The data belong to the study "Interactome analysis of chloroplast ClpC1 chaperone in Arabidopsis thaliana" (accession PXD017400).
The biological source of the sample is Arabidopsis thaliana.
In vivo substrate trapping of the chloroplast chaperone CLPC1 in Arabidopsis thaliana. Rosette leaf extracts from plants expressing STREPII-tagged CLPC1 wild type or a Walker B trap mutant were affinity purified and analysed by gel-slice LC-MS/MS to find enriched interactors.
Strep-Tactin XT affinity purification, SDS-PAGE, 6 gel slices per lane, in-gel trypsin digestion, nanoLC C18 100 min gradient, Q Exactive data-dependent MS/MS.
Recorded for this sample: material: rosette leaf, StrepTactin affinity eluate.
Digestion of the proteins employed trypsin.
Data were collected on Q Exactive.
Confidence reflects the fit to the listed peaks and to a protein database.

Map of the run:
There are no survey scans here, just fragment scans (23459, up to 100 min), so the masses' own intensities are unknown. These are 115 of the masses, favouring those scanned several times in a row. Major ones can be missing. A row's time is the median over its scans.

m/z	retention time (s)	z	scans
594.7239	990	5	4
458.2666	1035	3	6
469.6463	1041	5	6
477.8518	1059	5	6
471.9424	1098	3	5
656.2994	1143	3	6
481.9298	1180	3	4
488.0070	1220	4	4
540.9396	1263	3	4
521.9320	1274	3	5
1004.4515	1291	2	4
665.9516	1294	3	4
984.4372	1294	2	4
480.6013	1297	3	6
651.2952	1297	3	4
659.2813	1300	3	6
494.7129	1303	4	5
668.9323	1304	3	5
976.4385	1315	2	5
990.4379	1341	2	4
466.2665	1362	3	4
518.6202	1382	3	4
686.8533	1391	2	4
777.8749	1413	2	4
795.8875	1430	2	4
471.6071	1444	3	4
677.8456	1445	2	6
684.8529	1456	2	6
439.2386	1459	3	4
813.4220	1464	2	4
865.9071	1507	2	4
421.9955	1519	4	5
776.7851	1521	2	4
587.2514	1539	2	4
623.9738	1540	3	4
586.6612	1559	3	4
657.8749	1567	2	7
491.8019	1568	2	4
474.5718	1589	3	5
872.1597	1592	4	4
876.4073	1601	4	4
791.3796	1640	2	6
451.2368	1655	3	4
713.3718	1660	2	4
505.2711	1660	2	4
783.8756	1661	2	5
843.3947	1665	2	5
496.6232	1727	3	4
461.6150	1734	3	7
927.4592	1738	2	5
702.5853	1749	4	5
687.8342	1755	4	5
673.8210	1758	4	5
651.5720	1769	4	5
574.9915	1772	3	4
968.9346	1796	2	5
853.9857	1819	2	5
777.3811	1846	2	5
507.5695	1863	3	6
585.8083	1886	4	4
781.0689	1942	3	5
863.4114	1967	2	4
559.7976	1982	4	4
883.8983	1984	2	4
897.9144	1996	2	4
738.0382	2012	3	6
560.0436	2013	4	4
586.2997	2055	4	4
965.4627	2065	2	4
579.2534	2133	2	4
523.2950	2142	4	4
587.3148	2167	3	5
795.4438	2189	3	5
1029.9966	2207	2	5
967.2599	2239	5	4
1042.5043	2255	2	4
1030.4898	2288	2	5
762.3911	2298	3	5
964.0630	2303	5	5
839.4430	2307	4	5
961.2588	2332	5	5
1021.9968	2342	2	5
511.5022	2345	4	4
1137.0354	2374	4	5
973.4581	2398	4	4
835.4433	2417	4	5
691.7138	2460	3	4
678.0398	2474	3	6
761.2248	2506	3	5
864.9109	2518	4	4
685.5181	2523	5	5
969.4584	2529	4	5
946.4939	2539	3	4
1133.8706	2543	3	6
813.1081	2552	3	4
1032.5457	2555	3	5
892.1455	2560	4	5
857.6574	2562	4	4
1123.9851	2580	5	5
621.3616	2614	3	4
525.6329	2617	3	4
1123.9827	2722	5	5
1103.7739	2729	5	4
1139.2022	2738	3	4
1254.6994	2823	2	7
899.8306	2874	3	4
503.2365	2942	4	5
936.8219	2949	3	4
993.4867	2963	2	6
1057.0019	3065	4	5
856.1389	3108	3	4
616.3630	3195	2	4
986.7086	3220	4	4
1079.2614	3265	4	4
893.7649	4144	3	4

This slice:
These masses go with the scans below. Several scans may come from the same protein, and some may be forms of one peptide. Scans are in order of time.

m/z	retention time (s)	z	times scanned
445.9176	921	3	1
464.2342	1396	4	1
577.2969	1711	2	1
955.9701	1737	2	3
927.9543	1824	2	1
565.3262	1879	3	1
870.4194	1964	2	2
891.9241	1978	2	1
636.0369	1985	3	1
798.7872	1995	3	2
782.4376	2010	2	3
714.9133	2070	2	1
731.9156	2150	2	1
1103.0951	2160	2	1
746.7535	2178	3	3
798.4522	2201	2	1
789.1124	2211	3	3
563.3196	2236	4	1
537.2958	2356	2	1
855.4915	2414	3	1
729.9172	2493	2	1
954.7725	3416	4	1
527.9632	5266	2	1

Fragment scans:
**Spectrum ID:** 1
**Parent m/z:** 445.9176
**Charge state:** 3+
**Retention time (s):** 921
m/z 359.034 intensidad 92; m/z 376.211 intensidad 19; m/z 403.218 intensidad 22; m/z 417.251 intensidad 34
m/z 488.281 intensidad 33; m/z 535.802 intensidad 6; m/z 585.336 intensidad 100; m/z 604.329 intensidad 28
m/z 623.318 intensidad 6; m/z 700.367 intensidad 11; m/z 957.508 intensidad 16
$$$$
Best candidate: KHIEKDPALER (0.99)
From: Chaperone protein ClpC1, chloroplastic (CLPC1, Q9FI56) (or a close relative)
Assigned peaks: 585.336 [y5], 417.251 [y3], 488.281 [y4], 604.329 [y10^2], 376.211 [b6^2], 957.508 [y8], 700.367 [y6], 535.802 [y9^2]

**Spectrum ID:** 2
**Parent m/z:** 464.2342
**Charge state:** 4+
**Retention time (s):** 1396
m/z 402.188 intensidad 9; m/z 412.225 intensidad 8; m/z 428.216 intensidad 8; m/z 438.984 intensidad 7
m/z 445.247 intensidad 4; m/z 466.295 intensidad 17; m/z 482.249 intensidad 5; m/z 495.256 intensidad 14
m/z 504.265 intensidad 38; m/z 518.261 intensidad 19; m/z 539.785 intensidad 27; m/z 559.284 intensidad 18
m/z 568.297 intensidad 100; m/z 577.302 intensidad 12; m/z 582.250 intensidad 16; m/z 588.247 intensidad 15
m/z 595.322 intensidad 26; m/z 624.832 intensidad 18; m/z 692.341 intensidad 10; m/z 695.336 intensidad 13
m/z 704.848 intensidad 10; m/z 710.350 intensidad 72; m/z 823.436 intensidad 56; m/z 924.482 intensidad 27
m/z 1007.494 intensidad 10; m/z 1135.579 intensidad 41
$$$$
Best candidate: GELQC(+57.02)IGATTLDEYRK (0.45) or GELQC(+57.02)IGATTIDEYRK (0.45)
From: Chaperone protein ClpC1, chloroplastic (CLPC1, Q9FI56) (or a close relative)
Assigned peaks, taking the likeliest candidate: 568.297 [y10-18^2], 710.350 [y5], 823.436 [y6], 1135.579 [y10-18], 504.265 [y8-18^2], 539.785 [y9-18^2], 924.482 [y7], 595.322 [y4], 624.832 [y11-18^2], 588.247 [b5], 577.302 [y10^2], 692.341 [y5-18], 704.848 [y12-18^2], 412.225 [y6^2], 428.216 [b4]

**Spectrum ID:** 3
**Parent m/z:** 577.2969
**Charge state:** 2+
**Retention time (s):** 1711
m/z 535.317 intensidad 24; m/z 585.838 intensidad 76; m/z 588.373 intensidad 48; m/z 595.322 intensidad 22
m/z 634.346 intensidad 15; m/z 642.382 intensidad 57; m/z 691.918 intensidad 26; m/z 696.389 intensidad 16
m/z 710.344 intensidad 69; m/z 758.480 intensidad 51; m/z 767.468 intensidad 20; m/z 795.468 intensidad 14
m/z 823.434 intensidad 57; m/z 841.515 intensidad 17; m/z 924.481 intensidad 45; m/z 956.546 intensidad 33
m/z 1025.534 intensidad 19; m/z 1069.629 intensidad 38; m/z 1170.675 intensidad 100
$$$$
Best candidate: GATTLDEYRK (0.50) or GATTIDEYRK (0.50)
From: Chaperone protein ClpC1, chloroplastic (CLPC1, Q9FI56) (or a close relative)
Assigned peaks, taking the likeliest candidate: 710.344 [y5], 823.434 [y6], 924.481 [y7], 595.322 [y4], 1025.534 [y8]

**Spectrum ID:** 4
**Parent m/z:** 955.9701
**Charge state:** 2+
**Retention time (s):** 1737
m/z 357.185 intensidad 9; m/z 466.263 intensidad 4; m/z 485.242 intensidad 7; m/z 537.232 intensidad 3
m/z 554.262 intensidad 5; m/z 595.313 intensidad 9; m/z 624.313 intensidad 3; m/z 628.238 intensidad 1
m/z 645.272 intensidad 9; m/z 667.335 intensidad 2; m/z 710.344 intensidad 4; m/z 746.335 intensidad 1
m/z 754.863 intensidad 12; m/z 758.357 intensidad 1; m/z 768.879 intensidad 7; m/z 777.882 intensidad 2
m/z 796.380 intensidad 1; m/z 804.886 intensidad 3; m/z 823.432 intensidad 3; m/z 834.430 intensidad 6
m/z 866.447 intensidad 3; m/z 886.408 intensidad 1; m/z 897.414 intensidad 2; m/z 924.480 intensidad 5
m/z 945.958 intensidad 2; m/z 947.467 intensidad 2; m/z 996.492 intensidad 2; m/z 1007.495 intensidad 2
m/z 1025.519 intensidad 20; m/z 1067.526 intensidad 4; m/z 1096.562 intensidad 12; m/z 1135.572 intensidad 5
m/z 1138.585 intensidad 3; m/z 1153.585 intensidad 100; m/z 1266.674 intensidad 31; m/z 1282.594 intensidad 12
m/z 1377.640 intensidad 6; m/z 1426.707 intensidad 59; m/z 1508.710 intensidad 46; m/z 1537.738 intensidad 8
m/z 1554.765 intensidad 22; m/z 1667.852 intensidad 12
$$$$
Best candidate: (+57.02)-GELQC(+57.02)IGATTLDEYRK (0.25) or (+57.02)-GELQC(+57.02)IGATTIDEYRK (0.25) or GE(+57.02)LQC(+57.02)IGATTLDEYRK (0.20) or something unlisted (0.30)
From: Chaperone protein ClpC1, chloroplastic (CLPC1, Q9FI56) (or a close relative), if the peptide is right
Assigned peaks, taking the likeliest candidate: 1153.585 [y10], 1426.707 [y12], 1266.674 [y11], 1554.765 [y13], 1025.519 [y8], 1096.562 [y9], 1667.852 [y14], 645.272 [b5], 595.313 [y4], 1537.738 [y13-17], 485.242 [b4], 768.879 [y13-18^2], 834.430 [y14^2], 924.480 [y7], 1135.572 [y10-18], 710.344 [y5], 823.432 [y6], 947.467 [p-17^2], 777.882 [y13^2], 886.408 [b8], 758.357 [b6], 628.238 [b5-17]

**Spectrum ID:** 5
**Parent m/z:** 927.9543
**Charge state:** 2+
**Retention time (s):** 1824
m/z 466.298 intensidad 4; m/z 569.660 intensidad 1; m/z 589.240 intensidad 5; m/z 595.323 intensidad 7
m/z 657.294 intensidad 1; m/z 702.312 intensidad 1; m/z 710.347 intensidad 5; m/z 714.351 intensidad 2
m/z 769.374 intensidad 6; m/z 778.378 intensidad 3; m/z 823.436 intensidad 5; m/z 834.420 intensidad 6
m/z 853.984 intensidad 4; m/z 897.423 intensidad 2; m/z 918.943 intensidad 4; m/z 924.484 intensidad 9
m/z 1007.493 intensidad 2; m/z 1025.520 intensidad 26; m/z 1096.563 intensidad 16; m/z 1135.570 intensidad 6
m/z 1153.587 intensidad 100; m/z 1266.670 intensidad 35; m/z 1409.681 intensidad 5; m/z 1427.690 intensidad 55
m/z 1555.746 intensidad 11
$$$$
Best candidate: GELQ(+0.98)C(+57.02)IGATTLDEYRK (0.50) or GELQ(+0.98)C(+57.02)IGATTIDEYRK (0.50)
From: Chaperone protein ClpC1, chloroplastic (CLPC1, Q9FI56) (or a close relative)
Assigned peaks, taking the likeliest candidate: 1153.587 [y10], 1266.670 [y11], 1025.520 [y8], 1096.563 [y9], 1555.746 [y13], 924.484 [y7], 595.323 [y4], 1135.570 [y10-18], 769.374 [y13-18^2], 710.347 [y5], 1409.681 [y12-17], 589.240 [b5], 823.436 [y6], 918.943 [p-18^2], 778.378 [y13^2], 702.312 [b6]

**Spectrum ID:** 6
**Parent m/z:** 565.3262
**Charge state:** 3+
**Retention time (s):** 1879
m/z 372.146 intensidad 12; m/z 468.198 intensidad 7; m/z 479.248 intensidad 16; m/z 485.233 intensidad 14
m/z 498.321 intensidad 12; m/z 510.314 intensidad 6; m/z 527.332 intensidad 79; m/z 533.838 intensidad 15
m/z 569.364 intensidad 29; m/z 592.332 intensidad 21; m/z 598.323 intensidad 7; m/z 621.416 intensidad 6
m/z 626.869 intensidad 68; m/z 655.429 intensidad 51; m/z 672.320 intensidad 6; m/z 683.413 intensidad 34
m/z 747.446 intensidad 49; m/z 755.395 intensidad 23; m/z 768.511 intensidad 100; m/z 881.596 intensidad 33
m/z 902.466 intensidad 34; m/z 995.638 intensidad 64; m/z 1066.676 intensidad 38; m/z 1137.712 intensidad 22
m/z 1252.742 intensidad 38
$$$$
Best candidate: AEGAIDAANILKPALAR (0.99)
From: Chaperone protein ClpC1, chloroplastic (CLPC1, Q9FI56) (or a close relative)
Assigned peaks: 768.511 [y7], 527.332 [y5], 626.869 [y12^2], 995.638 [y9], 655.429 [y6], 747.446 [y15^2], 1252.742 [y12], 1066.676 [y10], 683.413 [y13^2], 881.596 [y8], 569.364 [y11^2], 1137.712 [y11], 533.838 [y10^2], 498.321 [y9^2]

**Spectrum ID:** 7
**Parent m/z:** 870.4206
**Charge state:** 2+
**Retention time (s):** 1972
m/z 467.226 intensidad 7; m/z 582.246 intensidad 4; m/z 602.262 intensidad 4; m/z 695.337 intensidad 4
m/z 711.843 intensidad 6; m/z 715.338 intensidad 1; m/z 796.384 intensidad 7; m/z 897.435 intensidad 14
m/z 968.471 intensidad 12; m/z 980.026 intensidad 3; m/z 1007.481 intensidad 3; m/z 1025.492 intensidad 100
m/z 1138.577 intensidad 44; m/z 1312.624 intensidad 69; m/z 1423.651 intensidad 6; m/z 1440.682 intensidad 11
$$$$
Best candidate: GELQC(+71.04)IGATTLDEYR (0.45) or GELQC(+71.04)IGATTIDEYR (0.45)
From: Chaperone protein ClpC1, chloroplastic (CLPC1, Q9FI56) (or a close relative)
Assigned peaks, taking the likeliest candidate: 1025.492 [y9], 1312.624 [y11], 1138.577 [y10], 897.435 [y7], 968.471 [y8], 1440.682 [y12], 796.384 [y6], 467.226 [y3], 1423.651 [y12-17], 711.843 [y12-18^2], 695.337 [y5], 602.262 [b5], 1007.481 [y9-18]

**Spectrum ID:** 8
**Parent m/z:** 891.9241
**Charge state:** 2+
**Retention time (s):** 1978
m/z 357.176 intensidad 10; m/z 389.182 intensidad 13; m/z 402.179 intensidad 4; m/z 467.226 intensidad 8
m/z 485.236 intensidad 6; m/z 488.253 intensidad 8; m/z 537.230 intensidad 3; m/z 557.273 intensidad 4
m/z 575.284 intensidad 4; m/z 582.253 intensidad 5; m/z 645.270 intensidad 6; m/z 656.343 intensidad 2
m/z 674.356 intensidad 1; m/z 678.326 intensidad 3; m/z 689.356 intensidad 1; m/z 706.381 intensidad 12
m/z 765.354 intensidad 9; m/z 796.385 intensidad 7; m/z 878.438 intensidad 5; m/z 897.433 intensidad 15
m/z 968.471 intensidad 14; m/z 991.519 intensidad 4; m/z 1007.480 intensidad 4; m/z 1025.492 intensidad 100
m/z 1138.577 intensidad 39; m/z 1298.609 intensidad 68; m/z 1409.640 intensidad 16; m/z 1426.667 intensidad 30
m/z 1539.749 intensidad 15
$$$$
Best candidate: (+57.02)-GELQC(+57.02)IGATTLDEYR (0.30) or (+57.02)-GELQC(+57.02)IGATTIDEYR (0.30) or GE(+57.02)LQC(+57.02)IGATTLDEYR (0.10) or something unlisted (0.30)
From: Chaperone protein ClpC1, chloroplastic (CLPC1, Q9FI56) (or a close relative), if the peptide is right
Assigned peaks, taking the likeliest candidate: 1025.492 [y9], 1298.609 [y11], 1138.577 [y10], 1426.667 [y12], 1409.640 [y12-17], 897.433 [y7], 1539.749 [y13], 968.471 [y8], 357.176 [b3], 467.226 [y3], 796.385 [y6], 645.270 [b5], 485.236 [b4], 582.253 [y4], 402.179 [internal LQC(+57.02)], 1007.480 [y9-18]

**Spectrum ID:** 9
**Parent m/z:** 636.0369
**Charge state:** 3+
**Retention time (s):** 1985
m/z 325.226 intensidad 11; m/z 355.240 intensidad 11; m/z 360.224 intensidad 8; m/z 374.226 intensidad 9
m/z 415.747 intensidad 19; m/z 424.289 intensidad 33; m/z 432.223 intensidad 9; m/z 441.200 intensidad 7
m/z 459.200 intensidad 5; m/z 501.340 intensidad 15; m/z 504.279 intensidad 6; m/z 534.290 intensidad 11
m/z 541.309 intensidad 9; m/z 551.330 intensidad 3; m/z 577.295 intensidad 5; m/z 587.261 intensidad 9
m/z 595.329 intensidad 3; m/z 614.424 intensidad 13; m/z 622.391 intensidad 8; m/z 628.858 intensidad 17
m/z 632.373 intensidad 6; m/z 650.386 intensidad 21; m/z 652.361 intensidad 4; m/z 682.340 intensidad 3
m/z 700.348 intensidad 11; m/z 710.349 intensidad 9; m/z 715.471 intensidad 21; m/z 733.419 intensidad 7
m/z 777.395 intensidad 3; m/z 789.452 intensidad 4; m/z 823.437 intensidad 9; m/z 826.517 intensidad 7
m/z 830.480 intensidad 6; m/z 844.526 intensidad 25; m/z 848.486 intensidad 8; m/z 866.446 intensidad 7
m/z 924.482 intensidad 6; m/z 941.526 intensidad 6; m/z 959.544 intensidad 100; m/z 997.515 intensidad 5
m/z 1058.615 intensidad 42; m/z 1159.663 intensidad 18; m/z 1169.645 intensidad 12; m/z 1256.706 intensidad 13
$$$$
Best candidate: PVKVPEPTVDETIQILK (0.99)
From: Chaperone protein ClpC1, chloroplastic (CLPC1, Q9FI56)
Assigned peaks: 959.544 [y8], 1058.615 [y9], 424.289 [b4], 844.526 [y7], 650.386 [b6], 715.471 [y6], 415.747 [b8-18^2], 1159.663 [y10], 628.858 [y11^2], 501.340 [y4], 614.424 [y5], 1256.706 [y11], 325.226 [b3], 374.226 [b7^2], 848.486 [b8], 622.391 [a6], 826.517 [y7-18], 941.526 [y8-18], 632.373 [b6-18], 830.480 [b8-18]

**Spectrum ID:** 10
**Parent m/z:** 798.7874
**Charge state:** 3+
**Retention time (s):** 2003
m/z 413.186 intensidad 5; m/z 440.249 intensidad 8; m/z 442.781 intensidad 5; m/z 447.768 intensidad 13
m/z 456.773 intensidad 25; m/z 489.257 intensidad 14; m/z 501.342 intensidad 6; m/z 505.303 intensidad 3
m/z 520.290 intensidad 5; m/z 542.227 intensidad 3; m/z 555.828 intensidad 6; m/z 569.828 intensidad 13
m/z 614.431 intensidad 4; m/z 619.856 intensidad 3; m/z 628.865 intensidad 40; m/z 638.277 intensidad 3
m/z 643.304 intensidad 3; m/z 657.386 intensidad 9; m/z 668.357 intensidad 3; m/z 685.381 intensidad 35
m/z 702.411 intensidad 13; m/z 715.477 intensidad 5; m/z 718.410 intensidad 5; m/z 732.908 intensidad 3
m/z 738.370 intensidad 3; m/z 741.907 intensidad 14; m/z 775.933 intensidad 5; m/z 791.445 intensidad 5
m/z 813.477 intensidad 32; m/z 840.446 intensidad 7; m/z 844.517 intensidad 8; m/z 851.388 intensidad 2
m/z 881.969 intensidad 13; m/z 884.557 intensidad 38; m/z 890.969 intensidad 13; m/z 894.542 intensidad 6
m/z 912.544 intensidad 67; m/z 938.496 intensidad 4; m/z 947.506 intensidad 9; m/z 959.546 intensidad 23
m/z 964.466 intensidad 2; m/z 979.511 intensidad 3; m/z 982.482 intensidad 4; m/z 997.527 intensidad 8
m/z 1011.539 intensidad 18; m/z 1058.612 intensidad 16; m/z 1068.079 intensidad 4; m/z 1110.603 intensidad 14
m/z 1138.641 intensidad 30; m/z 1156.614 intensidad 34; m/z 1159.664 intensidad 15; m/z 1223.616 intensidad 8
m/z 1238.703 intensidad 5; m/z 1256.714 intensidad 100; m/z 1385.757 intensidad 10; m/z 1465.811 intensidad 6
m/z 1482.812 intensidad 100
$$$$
Against scan 9, the neutral mass is about 488.25 Da heavier. Shared peaks include scan 9's y5, y6, y7, y8, y9, y10, y11 and y11^2. Moved by the same mass: that scan's b3 to 813.477 (b6 here), b4 to 912.544 (b7 here), b6 to 1138.641 (b9 here).
Best candidate: (+57.02)-RFQPVKVPEPTVDETIQILK (0.55) or something unlisted (0.45)
From: Chaperone protein ClpC1, chloroplastic (CLPC1, Q9FI56), if the peptide is right
Assigned peaks: 1482.812 [y13], 1256.714 [y11], 912.544 [b7], 628.865 [y11^2], 884.557 [a7], 685.381 [b5], 813.477 [b6], 1138.641 [b9], 456.773 [b7^2], 959.546 [y8], 1011.539 [b17^2], 1058.612 [y9], 1159.664 [y10], 741.907 [y13^2], 489.257 [b3], 569.828 [b9^2], 881.969 [b15-18^2], 890.969 [b15^2], 447.768 [b7-18^2], 1385.757 [y12], 657.386 [a5], 947.506 [b16^2], 844.517 [y7], 840.446 [b14^2], 501.342 [y4], 894.542 [b7-18], 718.410 [b12^2], 715.477 [y6], 791.445 [y14^2], 1238.703 [y11-18], 1068.079 [b18^2], 614.431 [y5], 505.303 [b8^2], 732.908 [y13-18^2], 619.856 [y11-18^2], 668.357 [b5-17]

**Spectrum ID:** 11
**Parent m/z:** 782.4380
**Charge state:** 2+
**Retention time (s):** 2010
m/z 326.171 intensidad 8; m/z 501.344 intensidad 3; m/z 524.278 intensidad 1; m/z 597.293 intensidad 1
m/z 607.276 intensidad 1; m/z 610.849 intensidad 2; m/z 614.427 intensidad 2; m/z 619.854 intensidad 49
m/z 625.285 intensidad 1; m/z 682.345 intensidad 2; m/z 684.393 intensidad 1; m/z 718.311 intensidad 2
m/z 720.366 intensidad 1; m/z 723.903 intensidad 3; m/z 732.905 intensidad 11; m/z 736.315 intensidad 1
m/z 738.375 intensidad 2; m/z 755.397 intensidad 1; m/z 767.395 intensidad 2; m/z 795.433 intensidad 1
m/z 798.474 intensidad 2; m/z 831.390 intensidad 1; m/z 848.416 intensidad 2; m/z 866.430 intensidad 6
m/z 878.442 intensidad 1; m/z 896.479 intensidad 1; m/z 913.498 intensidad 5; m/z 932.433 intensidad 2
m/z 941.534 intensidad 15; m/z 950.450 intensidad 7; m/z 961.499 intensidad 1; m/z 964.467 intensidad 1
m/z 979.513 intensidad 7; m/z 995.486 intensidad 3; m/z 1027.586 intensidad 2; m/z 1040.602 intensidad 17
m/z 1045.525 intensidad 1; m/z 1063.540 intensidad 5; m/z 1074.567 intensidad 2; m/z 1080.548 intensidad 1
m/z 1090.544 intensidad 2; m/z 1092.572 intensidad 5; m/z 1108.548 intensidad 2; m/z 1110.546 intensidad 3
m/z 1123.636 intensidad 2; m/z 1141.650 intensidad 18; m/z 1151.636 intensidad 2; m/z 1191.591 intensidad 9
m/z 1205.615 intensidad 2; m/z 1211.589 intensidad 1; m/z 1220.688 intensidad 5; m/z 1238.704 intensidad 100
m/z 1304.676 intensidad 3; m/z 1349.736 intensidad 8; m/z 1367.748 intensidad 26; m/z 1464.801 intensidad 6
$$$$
Best candidate: VPEPTVDE(-18.01)TIQILK (0.40) or VPEPTVD(-18.01)ETIQILK (0.40) or VPEPTVDET(-18.01)IQILK (0.10)
From: Chaperone protein ClpC1, chloroplastic (CLPC1, Q9FI56)
Assigned peaks, taking the likeliest candidate: 1238.704 [y11], 619.854 [y11^2], 1367.748 [y12], 1141.650 [y10], 1040.602 [y9], 941.534 [y8], 732.905 [y13^2], 1191.591 [b11], 1349.736 [y12-18], 326.171 [b3], 950.450 [b9], 1464.801 [y13], 1063.540 [b10], 1220.688 [y11-18], 1304.676 [b12], 723.903 [y13-18^2], 501.344 [y4], 738.375 [b7], 614.427 [y5], 610.849 [y11-18^2], 932.433 [b9-18], 1123.636 [y10-18], 831.390 [b8-18], 720.366 [b7-18], 524.278 [b5], 625.285 [internal PTVDE(-18.01)T], 1045.525 [b10-18]

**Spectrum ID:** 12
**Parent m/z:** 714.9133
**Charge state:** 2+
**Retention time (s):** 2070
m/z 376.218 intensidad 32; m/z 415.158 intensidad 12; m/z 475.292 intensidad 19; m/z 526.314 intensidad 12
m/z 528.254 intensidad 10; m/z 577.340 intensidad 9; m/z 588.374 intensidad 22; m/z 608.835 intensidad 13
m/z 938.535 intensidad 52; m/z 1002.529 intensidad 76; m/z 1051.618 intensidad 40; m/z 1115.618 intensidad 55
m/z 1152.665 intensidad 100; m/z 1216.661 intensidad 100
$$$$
Best candidate: VITLD(-18.01)M(+15.99)GLLVAGTK (0.40) or something unlisted (0.60)
From: Chaperone protein ClpC1, chloroplastic (CLPC1, Q9FI56) (or a close relative), if the peptide is right
Assigned peaks: 1152.665 [y12-64], 1216.661 [y12], 1002.529 [y10], 1115.618 [y11], 938.535 [y10-64], 1051.618 [y11-64], 376.218 [y4], 588.374 [y6], 475.292 [y5], 608.835 [y12^2]

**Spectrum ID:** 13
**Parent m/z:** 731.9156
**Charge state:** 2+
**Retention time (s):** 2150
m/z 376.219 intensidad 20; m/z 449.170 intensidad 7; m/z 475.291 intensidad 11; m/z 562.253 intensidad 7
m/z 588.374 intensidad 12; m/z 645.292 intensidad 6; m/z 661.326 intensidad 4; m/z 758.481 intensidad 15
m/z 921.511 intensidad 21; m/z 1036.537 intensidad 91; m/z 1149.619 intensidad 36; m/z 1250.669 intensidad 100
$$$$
Best candidate: VITLDM(+31.99)GLLVAGTK (0.90)
From: Chaperone protein ClpC1, chloroplastic (CLPC1, Q9FI56) (or a close relative)
Assigned peaks: 1250.669 [y12], 1036.537 [y10], 1149.619 [y11], 921.511 [y9], 376.219 [y4], 758.481 [y8], 588.374 [y6], 475.291 [y5], 449.170 [internal LDM(+31.99)G]

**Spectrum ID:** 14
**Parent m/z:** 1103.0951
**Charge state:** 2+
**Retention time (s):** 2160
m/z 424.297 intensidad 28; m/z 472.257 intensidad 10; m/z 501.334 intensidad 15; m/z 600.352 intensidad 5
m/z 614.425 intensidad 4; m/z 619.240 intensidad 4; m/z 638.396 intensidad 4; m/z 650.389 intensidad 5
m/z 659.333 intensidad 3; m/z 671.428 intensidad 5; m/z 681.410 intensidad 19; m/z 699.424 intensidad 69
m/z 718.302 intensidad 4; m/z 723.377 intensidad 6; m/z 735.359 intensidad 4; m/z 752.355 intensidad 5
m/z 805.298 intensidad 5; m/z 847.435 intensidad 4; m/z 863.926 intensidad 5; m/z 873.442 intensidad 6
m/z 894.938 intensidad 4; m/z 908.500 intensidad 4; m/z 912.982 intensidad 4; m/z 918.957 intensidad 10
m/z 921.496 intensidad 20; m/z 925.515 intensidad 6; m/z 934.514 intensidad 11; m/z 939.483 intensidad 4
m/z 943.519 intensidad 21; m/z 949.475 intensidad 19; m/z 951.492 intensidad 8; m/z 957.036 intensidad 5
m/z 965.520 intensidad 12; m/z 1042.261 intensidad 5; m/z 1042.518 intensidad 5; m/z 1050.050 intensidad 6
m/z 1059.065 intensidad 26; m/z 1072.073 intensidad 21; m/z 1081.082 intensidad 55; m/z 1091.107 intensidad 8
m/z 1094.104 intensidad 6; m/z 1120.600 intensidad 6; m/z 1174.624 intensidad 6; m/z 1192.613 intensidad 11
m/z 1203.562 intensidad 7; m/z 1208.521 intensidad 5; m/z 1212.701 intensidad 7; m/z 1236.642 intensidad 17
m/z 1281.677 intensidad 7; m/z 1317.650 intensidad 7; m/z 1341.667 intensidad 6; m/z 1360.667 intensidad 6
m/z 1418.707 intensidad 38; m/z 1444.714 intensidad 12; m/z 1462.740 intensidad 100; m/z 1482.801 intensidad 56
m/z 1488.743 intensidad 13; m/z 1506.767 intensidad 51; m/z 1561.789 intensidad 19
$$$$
Best candidate: FQPVKVPEPTVDETIQILK + an aluminium ion in place of three protons (+23.958 Da) (site open) (0.40) or something unlisted (0.60)
From: Chaperone protein ClpC1, chloroplastic (CLPC1, Q9FI56), if the peptide is right
Assigned peaks: 699.424 [b6], 1506.767 [y13], 949.475 [b8], 681.410 [b6-18], 1488.743 [y13-18], 472.257 [b4], 600.352 [b5], 671.428 [a6], 614.425 [y5]

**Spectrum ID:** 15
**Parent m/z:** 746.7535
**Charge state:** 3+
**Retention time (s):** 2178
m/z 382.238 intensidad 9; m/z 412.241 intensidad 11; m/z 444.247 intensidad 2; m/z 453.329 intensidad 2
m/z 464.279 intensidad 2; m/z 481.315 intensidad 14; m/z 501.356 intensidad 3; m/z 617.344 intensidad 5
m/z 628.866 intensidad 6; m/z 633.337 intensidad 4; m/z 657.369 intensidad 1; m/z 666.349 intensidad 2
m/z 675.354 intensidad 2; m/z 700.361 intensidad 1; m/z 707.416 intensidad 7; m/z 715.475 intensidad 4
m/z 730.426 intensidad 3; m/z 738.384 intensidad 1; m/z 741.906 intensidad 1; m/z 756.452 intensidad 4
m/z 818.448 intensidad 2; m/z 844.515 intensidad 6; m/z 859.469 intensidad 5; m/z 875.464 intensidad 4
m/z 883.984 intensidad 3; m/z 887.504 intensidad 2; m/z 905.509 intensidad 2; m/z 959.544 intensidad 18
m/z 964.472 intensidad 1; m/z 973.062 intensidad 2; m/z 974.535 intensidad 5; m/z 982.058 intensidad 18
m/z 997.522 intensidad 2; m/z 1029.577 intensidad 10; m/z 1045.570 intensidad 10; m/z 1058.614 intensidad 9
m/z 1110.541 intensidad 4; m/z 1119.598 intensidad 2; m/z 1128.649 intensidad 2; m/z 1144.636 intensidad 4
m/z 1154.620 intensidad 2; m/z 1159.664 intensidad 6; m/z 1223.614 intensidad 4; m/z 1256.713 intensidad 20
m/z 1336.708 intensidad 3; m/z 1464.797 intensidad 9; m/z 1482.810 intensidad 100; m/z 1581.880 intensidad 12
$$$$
Against scan 9, this peptide measures about 332.15 Da heavier. Shared peaks include that scan's y6, y7, y8, y9, y10, y11 and y11^2. Shifted by that mass: scan 9's b3 to 657.369 (b5 here), b4 to 756.452 (b6 here).
Best candidate: FQPVK(+57.02)VPEPTVDETIQILK (0.65) or something unlisted (0.35)
From: Chaperone protein ClpC1, chloroplastic (CLPC1, Q9FI56), if the peptide is right
Assigned peaks: 1482.810 [y13], 1256.713 [y11], 959.544 [y8], 982.058 [y17^2], 481.315 [internal PVK(+57.02)V], 1581.880 [y14], 1464.797 [y13-18], 1058.614 [y9], 707.416 [internal PVK(+57.02)VPE], 1159.664 [y10], 628.866 [y11^2], 844.515 [y7], 715.475 [y6], 756.452 [b6], 973.062 [y17-18^2], 741.906 [y13^2], 657.369 [b5]

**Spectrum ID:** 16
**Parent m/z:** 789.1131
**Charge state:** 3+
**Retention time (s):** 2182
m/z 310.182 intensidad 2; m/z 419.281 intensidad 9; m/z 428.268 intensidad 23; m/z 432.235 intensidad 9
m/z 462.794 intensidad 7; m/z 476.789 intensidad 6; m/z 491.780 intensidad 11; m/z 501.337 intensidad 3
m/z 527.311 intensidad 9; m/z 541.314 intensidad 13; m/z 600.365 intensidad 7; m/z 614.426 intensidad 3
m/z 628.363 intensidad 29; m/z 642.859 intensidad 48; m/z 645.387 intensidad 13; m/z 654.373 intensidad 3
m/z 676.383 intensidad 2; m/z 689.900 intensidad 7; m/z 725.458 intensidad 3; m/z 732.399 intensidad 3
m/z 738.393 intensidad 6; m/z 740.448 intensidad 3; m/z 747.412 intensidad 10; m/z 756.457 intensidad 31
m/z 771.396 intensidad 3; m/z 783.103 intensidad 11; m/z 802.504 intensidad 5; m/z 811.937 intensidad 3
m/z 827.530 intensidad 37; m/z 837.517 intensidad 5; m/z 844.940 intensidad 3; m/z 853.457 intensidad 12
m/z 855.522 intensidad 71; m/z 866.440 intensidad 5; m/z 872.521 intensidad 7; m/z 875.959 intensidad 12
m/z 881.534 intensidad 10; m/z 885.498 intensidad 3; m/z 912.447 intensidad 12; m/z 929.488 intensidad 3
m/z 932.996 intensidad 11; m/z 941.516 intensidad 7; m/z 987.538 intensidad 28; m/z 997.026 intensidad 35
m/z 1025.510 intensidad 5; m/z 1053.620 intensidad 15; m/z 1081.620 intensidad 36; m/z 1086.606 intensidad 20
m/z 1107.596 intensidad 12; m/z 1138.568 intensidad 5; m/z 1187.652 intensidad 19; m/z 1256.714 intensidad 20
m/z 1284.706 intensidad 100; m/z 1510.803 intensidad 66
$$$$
Best candidate: RFQPVKVPEPTVDET(+27.99)IQILK (0.90)
From: Chaperone protein ClpC1, chloroplastic (CLPC1, Q9FI56)
Assigned peaks: 1284.706 [y11], 855.522 [b7], 1510.803 [y13], 642.859 [y11^2], 827.530 [a7], 1081.620 [b9], 997.026 [b17^2], 756.457 [b6], 628.363 [b5], 987.538 [y8], 428.268 [b7^2], 1086.606 [y9], 1187.652 [y10], 1053.620 [a9], 541.314 [b9^2], 932.996 [b16^2], 783.103 [p-18^3], 747.412 [b13^2], 432.235 [b3], 872.521 [y7], 600.365 [a5], 689.900 [b12^2], 476.789 [b8^2], 837.517 [b7-18], 811.937 [b14^2], 614.426 [y5], 725.458 [y6-18], 501.337 [y4]

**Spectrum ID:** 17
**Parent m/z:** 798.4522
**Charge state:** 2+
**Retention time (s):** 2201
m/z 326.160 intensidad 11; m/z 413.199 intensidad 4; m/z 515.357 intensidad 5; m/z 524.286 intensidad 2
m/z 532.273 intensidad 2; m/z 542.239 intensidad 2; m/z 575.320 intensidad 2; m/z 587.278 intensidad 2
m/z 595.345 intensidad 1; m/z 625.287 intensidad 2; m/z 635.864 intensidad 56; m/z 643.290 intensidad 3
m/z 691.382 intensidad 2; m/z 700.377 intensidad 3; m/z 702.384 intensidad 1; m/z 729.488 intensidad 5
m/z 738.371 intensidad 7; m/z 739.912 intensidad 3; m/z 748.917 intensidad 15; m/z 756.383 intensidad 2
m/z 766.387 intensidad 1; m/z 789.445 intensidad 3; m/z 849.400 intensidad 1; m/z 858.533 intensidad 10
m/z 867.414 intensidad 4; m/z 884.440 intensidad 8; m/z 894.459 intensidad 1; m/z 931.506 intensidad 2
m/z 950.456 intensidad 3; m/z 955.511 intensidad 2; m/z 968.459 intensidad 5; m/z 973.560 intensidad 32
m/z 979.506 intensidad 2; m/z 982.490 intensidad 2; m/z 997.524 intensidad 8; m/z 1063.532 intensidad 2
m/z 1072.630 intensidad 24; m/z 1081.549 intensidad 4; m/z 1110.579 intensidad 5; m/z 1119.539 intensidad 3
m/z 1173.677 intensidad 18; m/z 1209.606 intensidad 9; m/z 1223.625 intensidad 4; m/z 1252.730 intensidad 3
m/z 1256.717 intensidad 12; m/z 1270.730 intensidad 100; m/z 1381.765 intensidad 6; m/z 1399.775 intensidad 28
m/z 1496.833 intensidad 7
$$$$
Best candidate: not identified

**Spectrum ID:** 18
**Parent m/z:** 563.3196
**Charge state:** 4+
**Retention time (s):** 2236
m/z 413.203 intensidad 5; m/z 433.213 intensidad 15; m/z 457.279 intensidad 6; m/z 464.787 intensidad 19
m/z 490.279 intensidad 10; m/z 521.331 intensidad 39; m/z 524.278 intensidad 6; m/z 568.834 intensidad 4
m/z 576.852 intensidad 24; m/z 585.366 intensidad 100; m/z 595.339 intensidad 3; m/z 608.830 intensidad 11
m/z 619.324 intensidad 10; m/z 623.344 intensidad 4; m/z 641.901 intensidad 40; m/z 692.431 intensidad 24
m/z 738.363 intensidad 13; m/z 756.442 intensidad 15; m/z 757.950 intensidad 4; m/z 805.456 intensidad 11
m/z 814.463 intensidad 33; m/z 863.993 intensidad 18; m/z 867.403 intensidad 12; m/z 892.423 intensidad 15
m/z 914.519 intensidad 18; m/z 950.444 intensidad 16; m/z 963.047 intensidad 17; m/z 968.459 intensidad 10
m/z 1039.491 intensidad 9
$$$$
Best candidate: VPEPTVDETIQILK(+57.02)GLRER (0.50) or VPEPTVDETIQILKGLRE(+57.02)R (0.20) or something unlisted (0.30)
From: Chaperone protein ClpC1, chloroplastic (CLPC1, Q9FI56), if the peptide is right
Assigned peaks, taking the likeliest candidate: 585.366 [y9^2], 641.901 [y10^2], 521.331 [y8^2], 814.463 [y13^2], 576.852 [y9-17^2], 692.431 [y11^2], 464.787 [y7^2], 914.519 [y15^2], 863.993 [y14^2], 963.047 [y16^2], 950.444 [b9-18], 738.363 [b7], 867.403 [b8], 805.456 [y13-18^2], 968.459 [b9], 524.278 [b5], 413.203 [internal PTVD], 623.344 [b6]

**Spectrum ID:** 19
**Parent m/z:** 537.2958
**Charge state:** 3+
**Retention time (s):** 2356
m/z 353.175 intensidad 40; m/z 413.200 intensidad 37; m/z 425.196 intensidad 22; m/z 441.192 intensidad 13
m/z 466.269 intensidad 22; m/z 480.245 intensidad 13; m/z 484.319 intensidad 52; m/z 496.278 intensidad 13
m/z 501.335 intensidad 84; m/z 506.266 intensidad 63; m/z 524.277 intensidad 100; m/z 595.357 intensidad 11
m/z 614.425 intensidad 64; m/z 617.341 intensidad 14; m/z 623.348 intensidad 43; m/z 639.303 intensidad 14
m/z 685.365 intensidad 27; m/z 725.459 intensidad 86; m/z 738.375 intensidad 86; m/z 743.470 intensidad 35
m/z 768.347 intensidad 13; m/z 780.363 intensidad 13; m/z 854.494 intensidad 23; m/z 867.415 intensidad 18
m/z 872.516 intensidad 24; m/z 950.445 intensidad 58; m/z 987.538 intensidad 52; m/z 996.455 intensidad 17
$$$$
Best candidate: VPEPTVDET(+27.99)IQILK (0.40) or something unlisted (0.60)
From: Chaperone protein ClpC1, chloroplastic (CLPC1, Q9FI56), if the peptide is right
Assigned peaks: 524.277 [b5], 738.375 [b7], 725.459 [y6-18], 501.335 [y4], 614.425 [y5], 506.266 [b5-18], 987.538 [y8], 484.319 [y4-17], 623.348 [b6], 743.470 [y6], 872.516 [y7], 854.494 [y7-18], 867.415 [b8], 996.455 [b9], 639.303 [internal PEPTVD], 496.278 [a5]

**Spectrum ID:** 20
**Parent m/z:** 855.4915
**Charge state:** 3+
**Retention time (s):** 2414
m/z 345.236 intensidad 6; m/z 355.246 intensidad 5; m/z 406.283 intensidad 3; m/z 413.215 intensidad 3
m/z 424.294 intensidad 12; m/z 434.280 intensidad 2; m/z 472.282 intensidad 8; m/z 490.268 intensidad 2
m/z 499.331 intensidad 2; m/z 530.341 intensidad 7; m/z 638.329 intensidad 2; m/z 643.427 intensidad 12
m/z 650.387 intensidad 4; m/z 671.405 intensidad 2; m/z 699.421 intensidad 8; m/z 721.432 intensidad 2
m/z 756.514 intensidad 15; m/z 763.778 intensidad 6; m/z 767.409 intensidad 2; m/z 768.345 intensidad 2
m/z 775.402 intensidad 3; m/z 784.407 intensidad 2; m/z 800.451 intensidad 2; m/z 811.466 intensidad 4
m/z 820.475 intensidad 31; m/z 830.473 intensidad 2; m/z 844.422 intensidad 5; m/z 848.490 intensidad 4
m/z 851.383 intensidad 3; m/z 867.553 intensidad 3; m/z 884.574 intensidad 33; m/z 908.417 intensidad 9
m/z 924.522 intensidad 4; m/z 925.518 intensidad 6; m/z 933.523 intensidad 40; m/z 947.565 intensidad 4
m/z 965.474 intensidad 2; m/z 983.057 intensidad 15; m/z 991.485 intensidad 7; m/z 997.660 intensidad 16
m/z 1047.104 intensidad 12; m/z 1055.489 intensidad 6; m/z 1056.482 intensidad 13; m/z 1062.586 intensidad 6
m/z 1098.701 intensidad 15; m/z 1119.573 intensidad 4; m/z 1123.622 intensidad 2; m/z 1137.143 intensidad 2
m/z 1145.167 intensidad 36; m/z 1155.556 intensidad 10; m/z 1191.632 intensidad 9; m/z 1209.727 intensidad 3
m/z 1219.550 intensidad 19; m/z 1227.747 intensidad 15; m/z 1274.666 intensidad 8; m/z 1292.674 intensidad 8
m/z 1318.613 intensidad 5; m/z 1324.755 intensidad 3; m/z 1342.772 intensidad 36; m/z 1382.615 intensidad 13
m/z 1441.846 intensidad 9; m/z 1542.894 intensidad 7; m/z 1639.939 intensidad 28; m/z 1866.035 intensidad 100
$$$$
Best candidate: FQPVKVPEPTVDETIQILK(+57.02)GLR (0.70) or something unlisted (0.30)
From: Chaperone protein ClpC1, chloroplastic (CLPC1, Q9FI56), if the peptide is right
Assigned peaks: 1866.035 [y16], 933.523 [y16^2], 1145.167 [y20^2], 1342.772 [y11], 884.574 [y7], 820.475 [y14^2], 1639.939 [y14], 997.660 [y8], 1227.747 [y10], 983.057 [y17^2], 1098.701 [y9], 756.514 [y6], 424.294 [internal PVKV], 1047.104 [y18^2], 643.427 [y5], 1441.846 [y12], 699.421 [b6], 530.341 [y4], 1542.894 [y13], 763.778 [y20^3], 925.518 [b8], 924.522 [y16-18^2], 811.466 [y14-18^2], 650.387 [internal PVKVPE], 1324.755 [y11-18], 775.402 [b14-18^2], 1209.727 [y10-18], 1123.622 [b10], 434.280 [y7-17^2], 721.432 [y12^2], 784.407 [b14^2], 499.331 [y8^2]

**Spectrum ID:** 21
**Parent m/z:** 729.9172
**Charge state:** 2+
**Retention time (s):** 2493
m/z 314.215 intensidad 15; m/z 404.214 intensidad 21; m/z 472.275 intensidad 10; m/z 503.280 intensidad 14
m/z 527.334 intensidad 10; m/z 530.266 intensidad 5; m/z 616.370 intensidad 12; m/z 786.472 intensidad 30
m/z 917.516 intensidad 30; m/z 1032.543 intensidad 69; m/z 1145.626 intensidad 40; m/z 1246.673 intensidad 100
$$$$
Compared with scan 13, this peptide measures about 4.00 Da lighter. Shifted by that mass: scan 13's y9 to 917.516, y10 to 1032.543, y11 to 1145.626, y12 to 1246.673.
Best candidate: VITLDMGLLVAGT(+27.99)K (0.85) or something unlisted (0.15)
From: Chaperone protein ClpC1, chloroplastic (CLPC1, Q9FI56) (or a close relative)
Assigned peaks: 1246.673 [y12], 1032.543 [y10], 1145.626 [y11], 786.472 [y8], 917.516 [y9], 404.214 [y4], 503.280 [y5], 616.370 [y6]

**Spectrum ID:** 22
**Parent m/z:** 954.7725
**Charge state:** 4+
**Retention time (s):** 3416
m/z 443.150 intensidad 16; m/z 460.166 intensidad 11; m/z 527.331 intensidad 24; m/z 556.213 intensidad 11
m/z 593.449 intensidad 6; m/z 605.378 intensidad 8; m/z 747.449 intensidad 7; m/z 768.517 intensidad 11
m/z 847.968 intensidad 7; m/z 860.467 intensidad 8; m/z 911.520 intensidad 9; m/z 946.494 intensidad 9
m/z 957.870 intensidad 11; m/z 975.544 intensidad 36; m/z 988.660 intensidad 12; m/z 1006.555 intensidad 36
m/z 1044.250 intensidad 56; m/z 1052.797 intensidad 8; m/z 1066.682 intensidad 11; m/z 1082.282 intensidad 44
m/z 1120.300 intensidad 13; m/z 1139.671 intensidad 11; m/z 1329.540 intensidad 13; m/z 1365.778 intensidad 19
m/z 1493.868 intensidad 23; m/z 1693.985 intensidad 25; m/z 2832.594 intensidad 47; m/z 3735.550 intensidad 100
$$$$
Compared with scan 6, this peptide measures about 2122.10 Da heavier. The peaks in common include scan 6's y5, y7, y10 and y15^2.
Best candidate: QSDEIILFIDEVHTLIGAGAAEGAIDAANILKPALAR (0.90)
From: Chaperone protein ClpC1, chloroplastic (CLPC1, Q9FI56) (or a close relative)
Assigned peaks: 1044.250 [y31^3], 1006.555 [y30^3], 975.544 [y21^2], 1693.985 [y17], 527.331 [y5], 1493.868 [y15], 460.166 [b4], 1066.682 [y10], 768.517 [y7], 946.494 [b8], 911.520 [y19^2], 747.449 [y15^2]

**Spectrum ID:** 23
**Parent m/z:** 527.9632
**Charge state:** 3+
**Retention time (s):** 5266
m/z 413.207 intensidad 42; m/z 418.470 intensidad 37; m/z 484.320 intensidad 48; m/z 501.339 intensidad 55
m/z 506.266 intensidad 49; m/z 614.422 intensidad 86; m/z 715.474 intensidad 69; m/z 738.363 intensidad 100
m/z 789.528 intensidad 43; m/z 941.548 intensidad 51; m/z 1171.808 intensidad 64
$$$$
Against scan 9, this peptide measures about 324.22 Da lighter. Shared peaks include scan 9's y4, y5 and y6.
Best candidate: VPEPTVDETIQILK (0.90)
From: Chaperone protein ClpC1, chloroplastic (CLPC1, Q9FI56)
Assigned peaks: 738.363 [b7], 614.422 [y5], 715.474 [y6], 501.339 [y4], 941.548 [y8-18], 506.266 [b5-18], 484.320 [y4-17]

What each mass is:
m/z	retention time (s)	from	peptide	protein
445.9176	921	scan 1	KHIEKDPALER	CLPC1 (or a close relative)
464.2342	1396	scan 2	GELQC(+57.02)IGATTLDEYRK (I or L uncertain)	CLPC1 (or a close relative)
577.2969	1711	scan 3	GATTLDEYRK (I or L uncertain)	CLPC1 (or a close relative)
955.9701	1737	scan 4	(+57.02)-GELQC(+57.02)IGATTLDEYRK (only a guess)	CLPC1 (or a close relative), if the peptide is right
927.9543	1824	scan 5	GELQ(+0.98)C(+57.02)IGATTLDEYRK (I or L uncertain)	CLPC1 (or a close relative)
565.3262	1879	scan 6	AEGAIDAANILKPALAR	CLPC1 (or a close relative)
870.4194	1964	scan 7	GELQC(+71.04)IGATTLDEYR (I or L uncertain)	CLPC1 (or a close relative)
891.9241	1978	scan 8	(+57.02)-GELQC(+57.02)IGATTLDEYR (only a guess)	CLPC1 (or a close relative), if the peptide is right
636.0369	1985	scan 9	PVKVPEPTVDETIQILK	CLPC1
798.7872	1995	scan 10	(+57.02)-RFQPVKVPEPTVDETIQILK (uncertain)	CLPC1, if the peptide is right
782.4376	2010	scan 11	VPEPTVDE(-18.01)TIQILK (site uncertain)	CLPC1
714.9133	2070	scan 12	VITLD(-18.01)M(+15.99)GLLVAGTK (only a guess)	CLPC1 (or a close relative), if the peptide is right
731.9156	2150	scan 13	VITLDM(+31.99)GLLVAGTK	CLPC1 (or a close relative)
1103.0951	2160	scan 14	FQPVKVPEPTVDETIQILK and an aluminium ion in place of three protons (+23.958 Da), position not fixed by the fragments (only a guess)	CLPC1, if the peptide is right
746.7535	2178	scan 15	FQPVK(+57.02)VPEPTVDETIQILK (uncertain)	CLPC1, if the peptide is right
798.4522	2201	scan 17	unknown	-
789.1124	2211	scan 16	RFQPVKVPEPTVDET(+27.99)IQILK	CLPC1
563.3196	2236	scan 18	VPEPTVDETIQILK(+57.02)GLRER (uncertain)	CLPC1, if the peptide is right
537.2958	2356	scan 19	VPEPTVDET(+27.99)IQILK (only a guess)	CLPC1, if the peptide is right
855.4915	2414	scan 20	FQPVKVPEPTVDETIQILK(+57.02)GLR (uncertain)	CLPC1, if the peptide is right
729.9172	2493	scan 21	VITLDMGLLVAGT(+27.99)K	CLPC1 (or a close relative)
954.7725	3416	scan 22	QSDEIILFIDEVHTLIGAGAAEGAIDAANILKPALAR	CLPC1 (or a close relative)
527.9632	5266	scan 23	VPEPTVDETIQILK	CLPC1

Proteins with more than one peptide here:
- Scans 1, 2, 3, 5, 6, 7, 9, 11, 13, 16, 21, 22 and 23: 10 peptides of Chaperone protein ClpC1, chloroplastic (CLPC1, Q9FI56). These scans cover residues 333-346 and 364-446 of its 929 residues. 7 of the peptides could also come from a close relative. Scans 4, 8, 10, 12, 14, 15, 18, 19 and 20 may belong here too.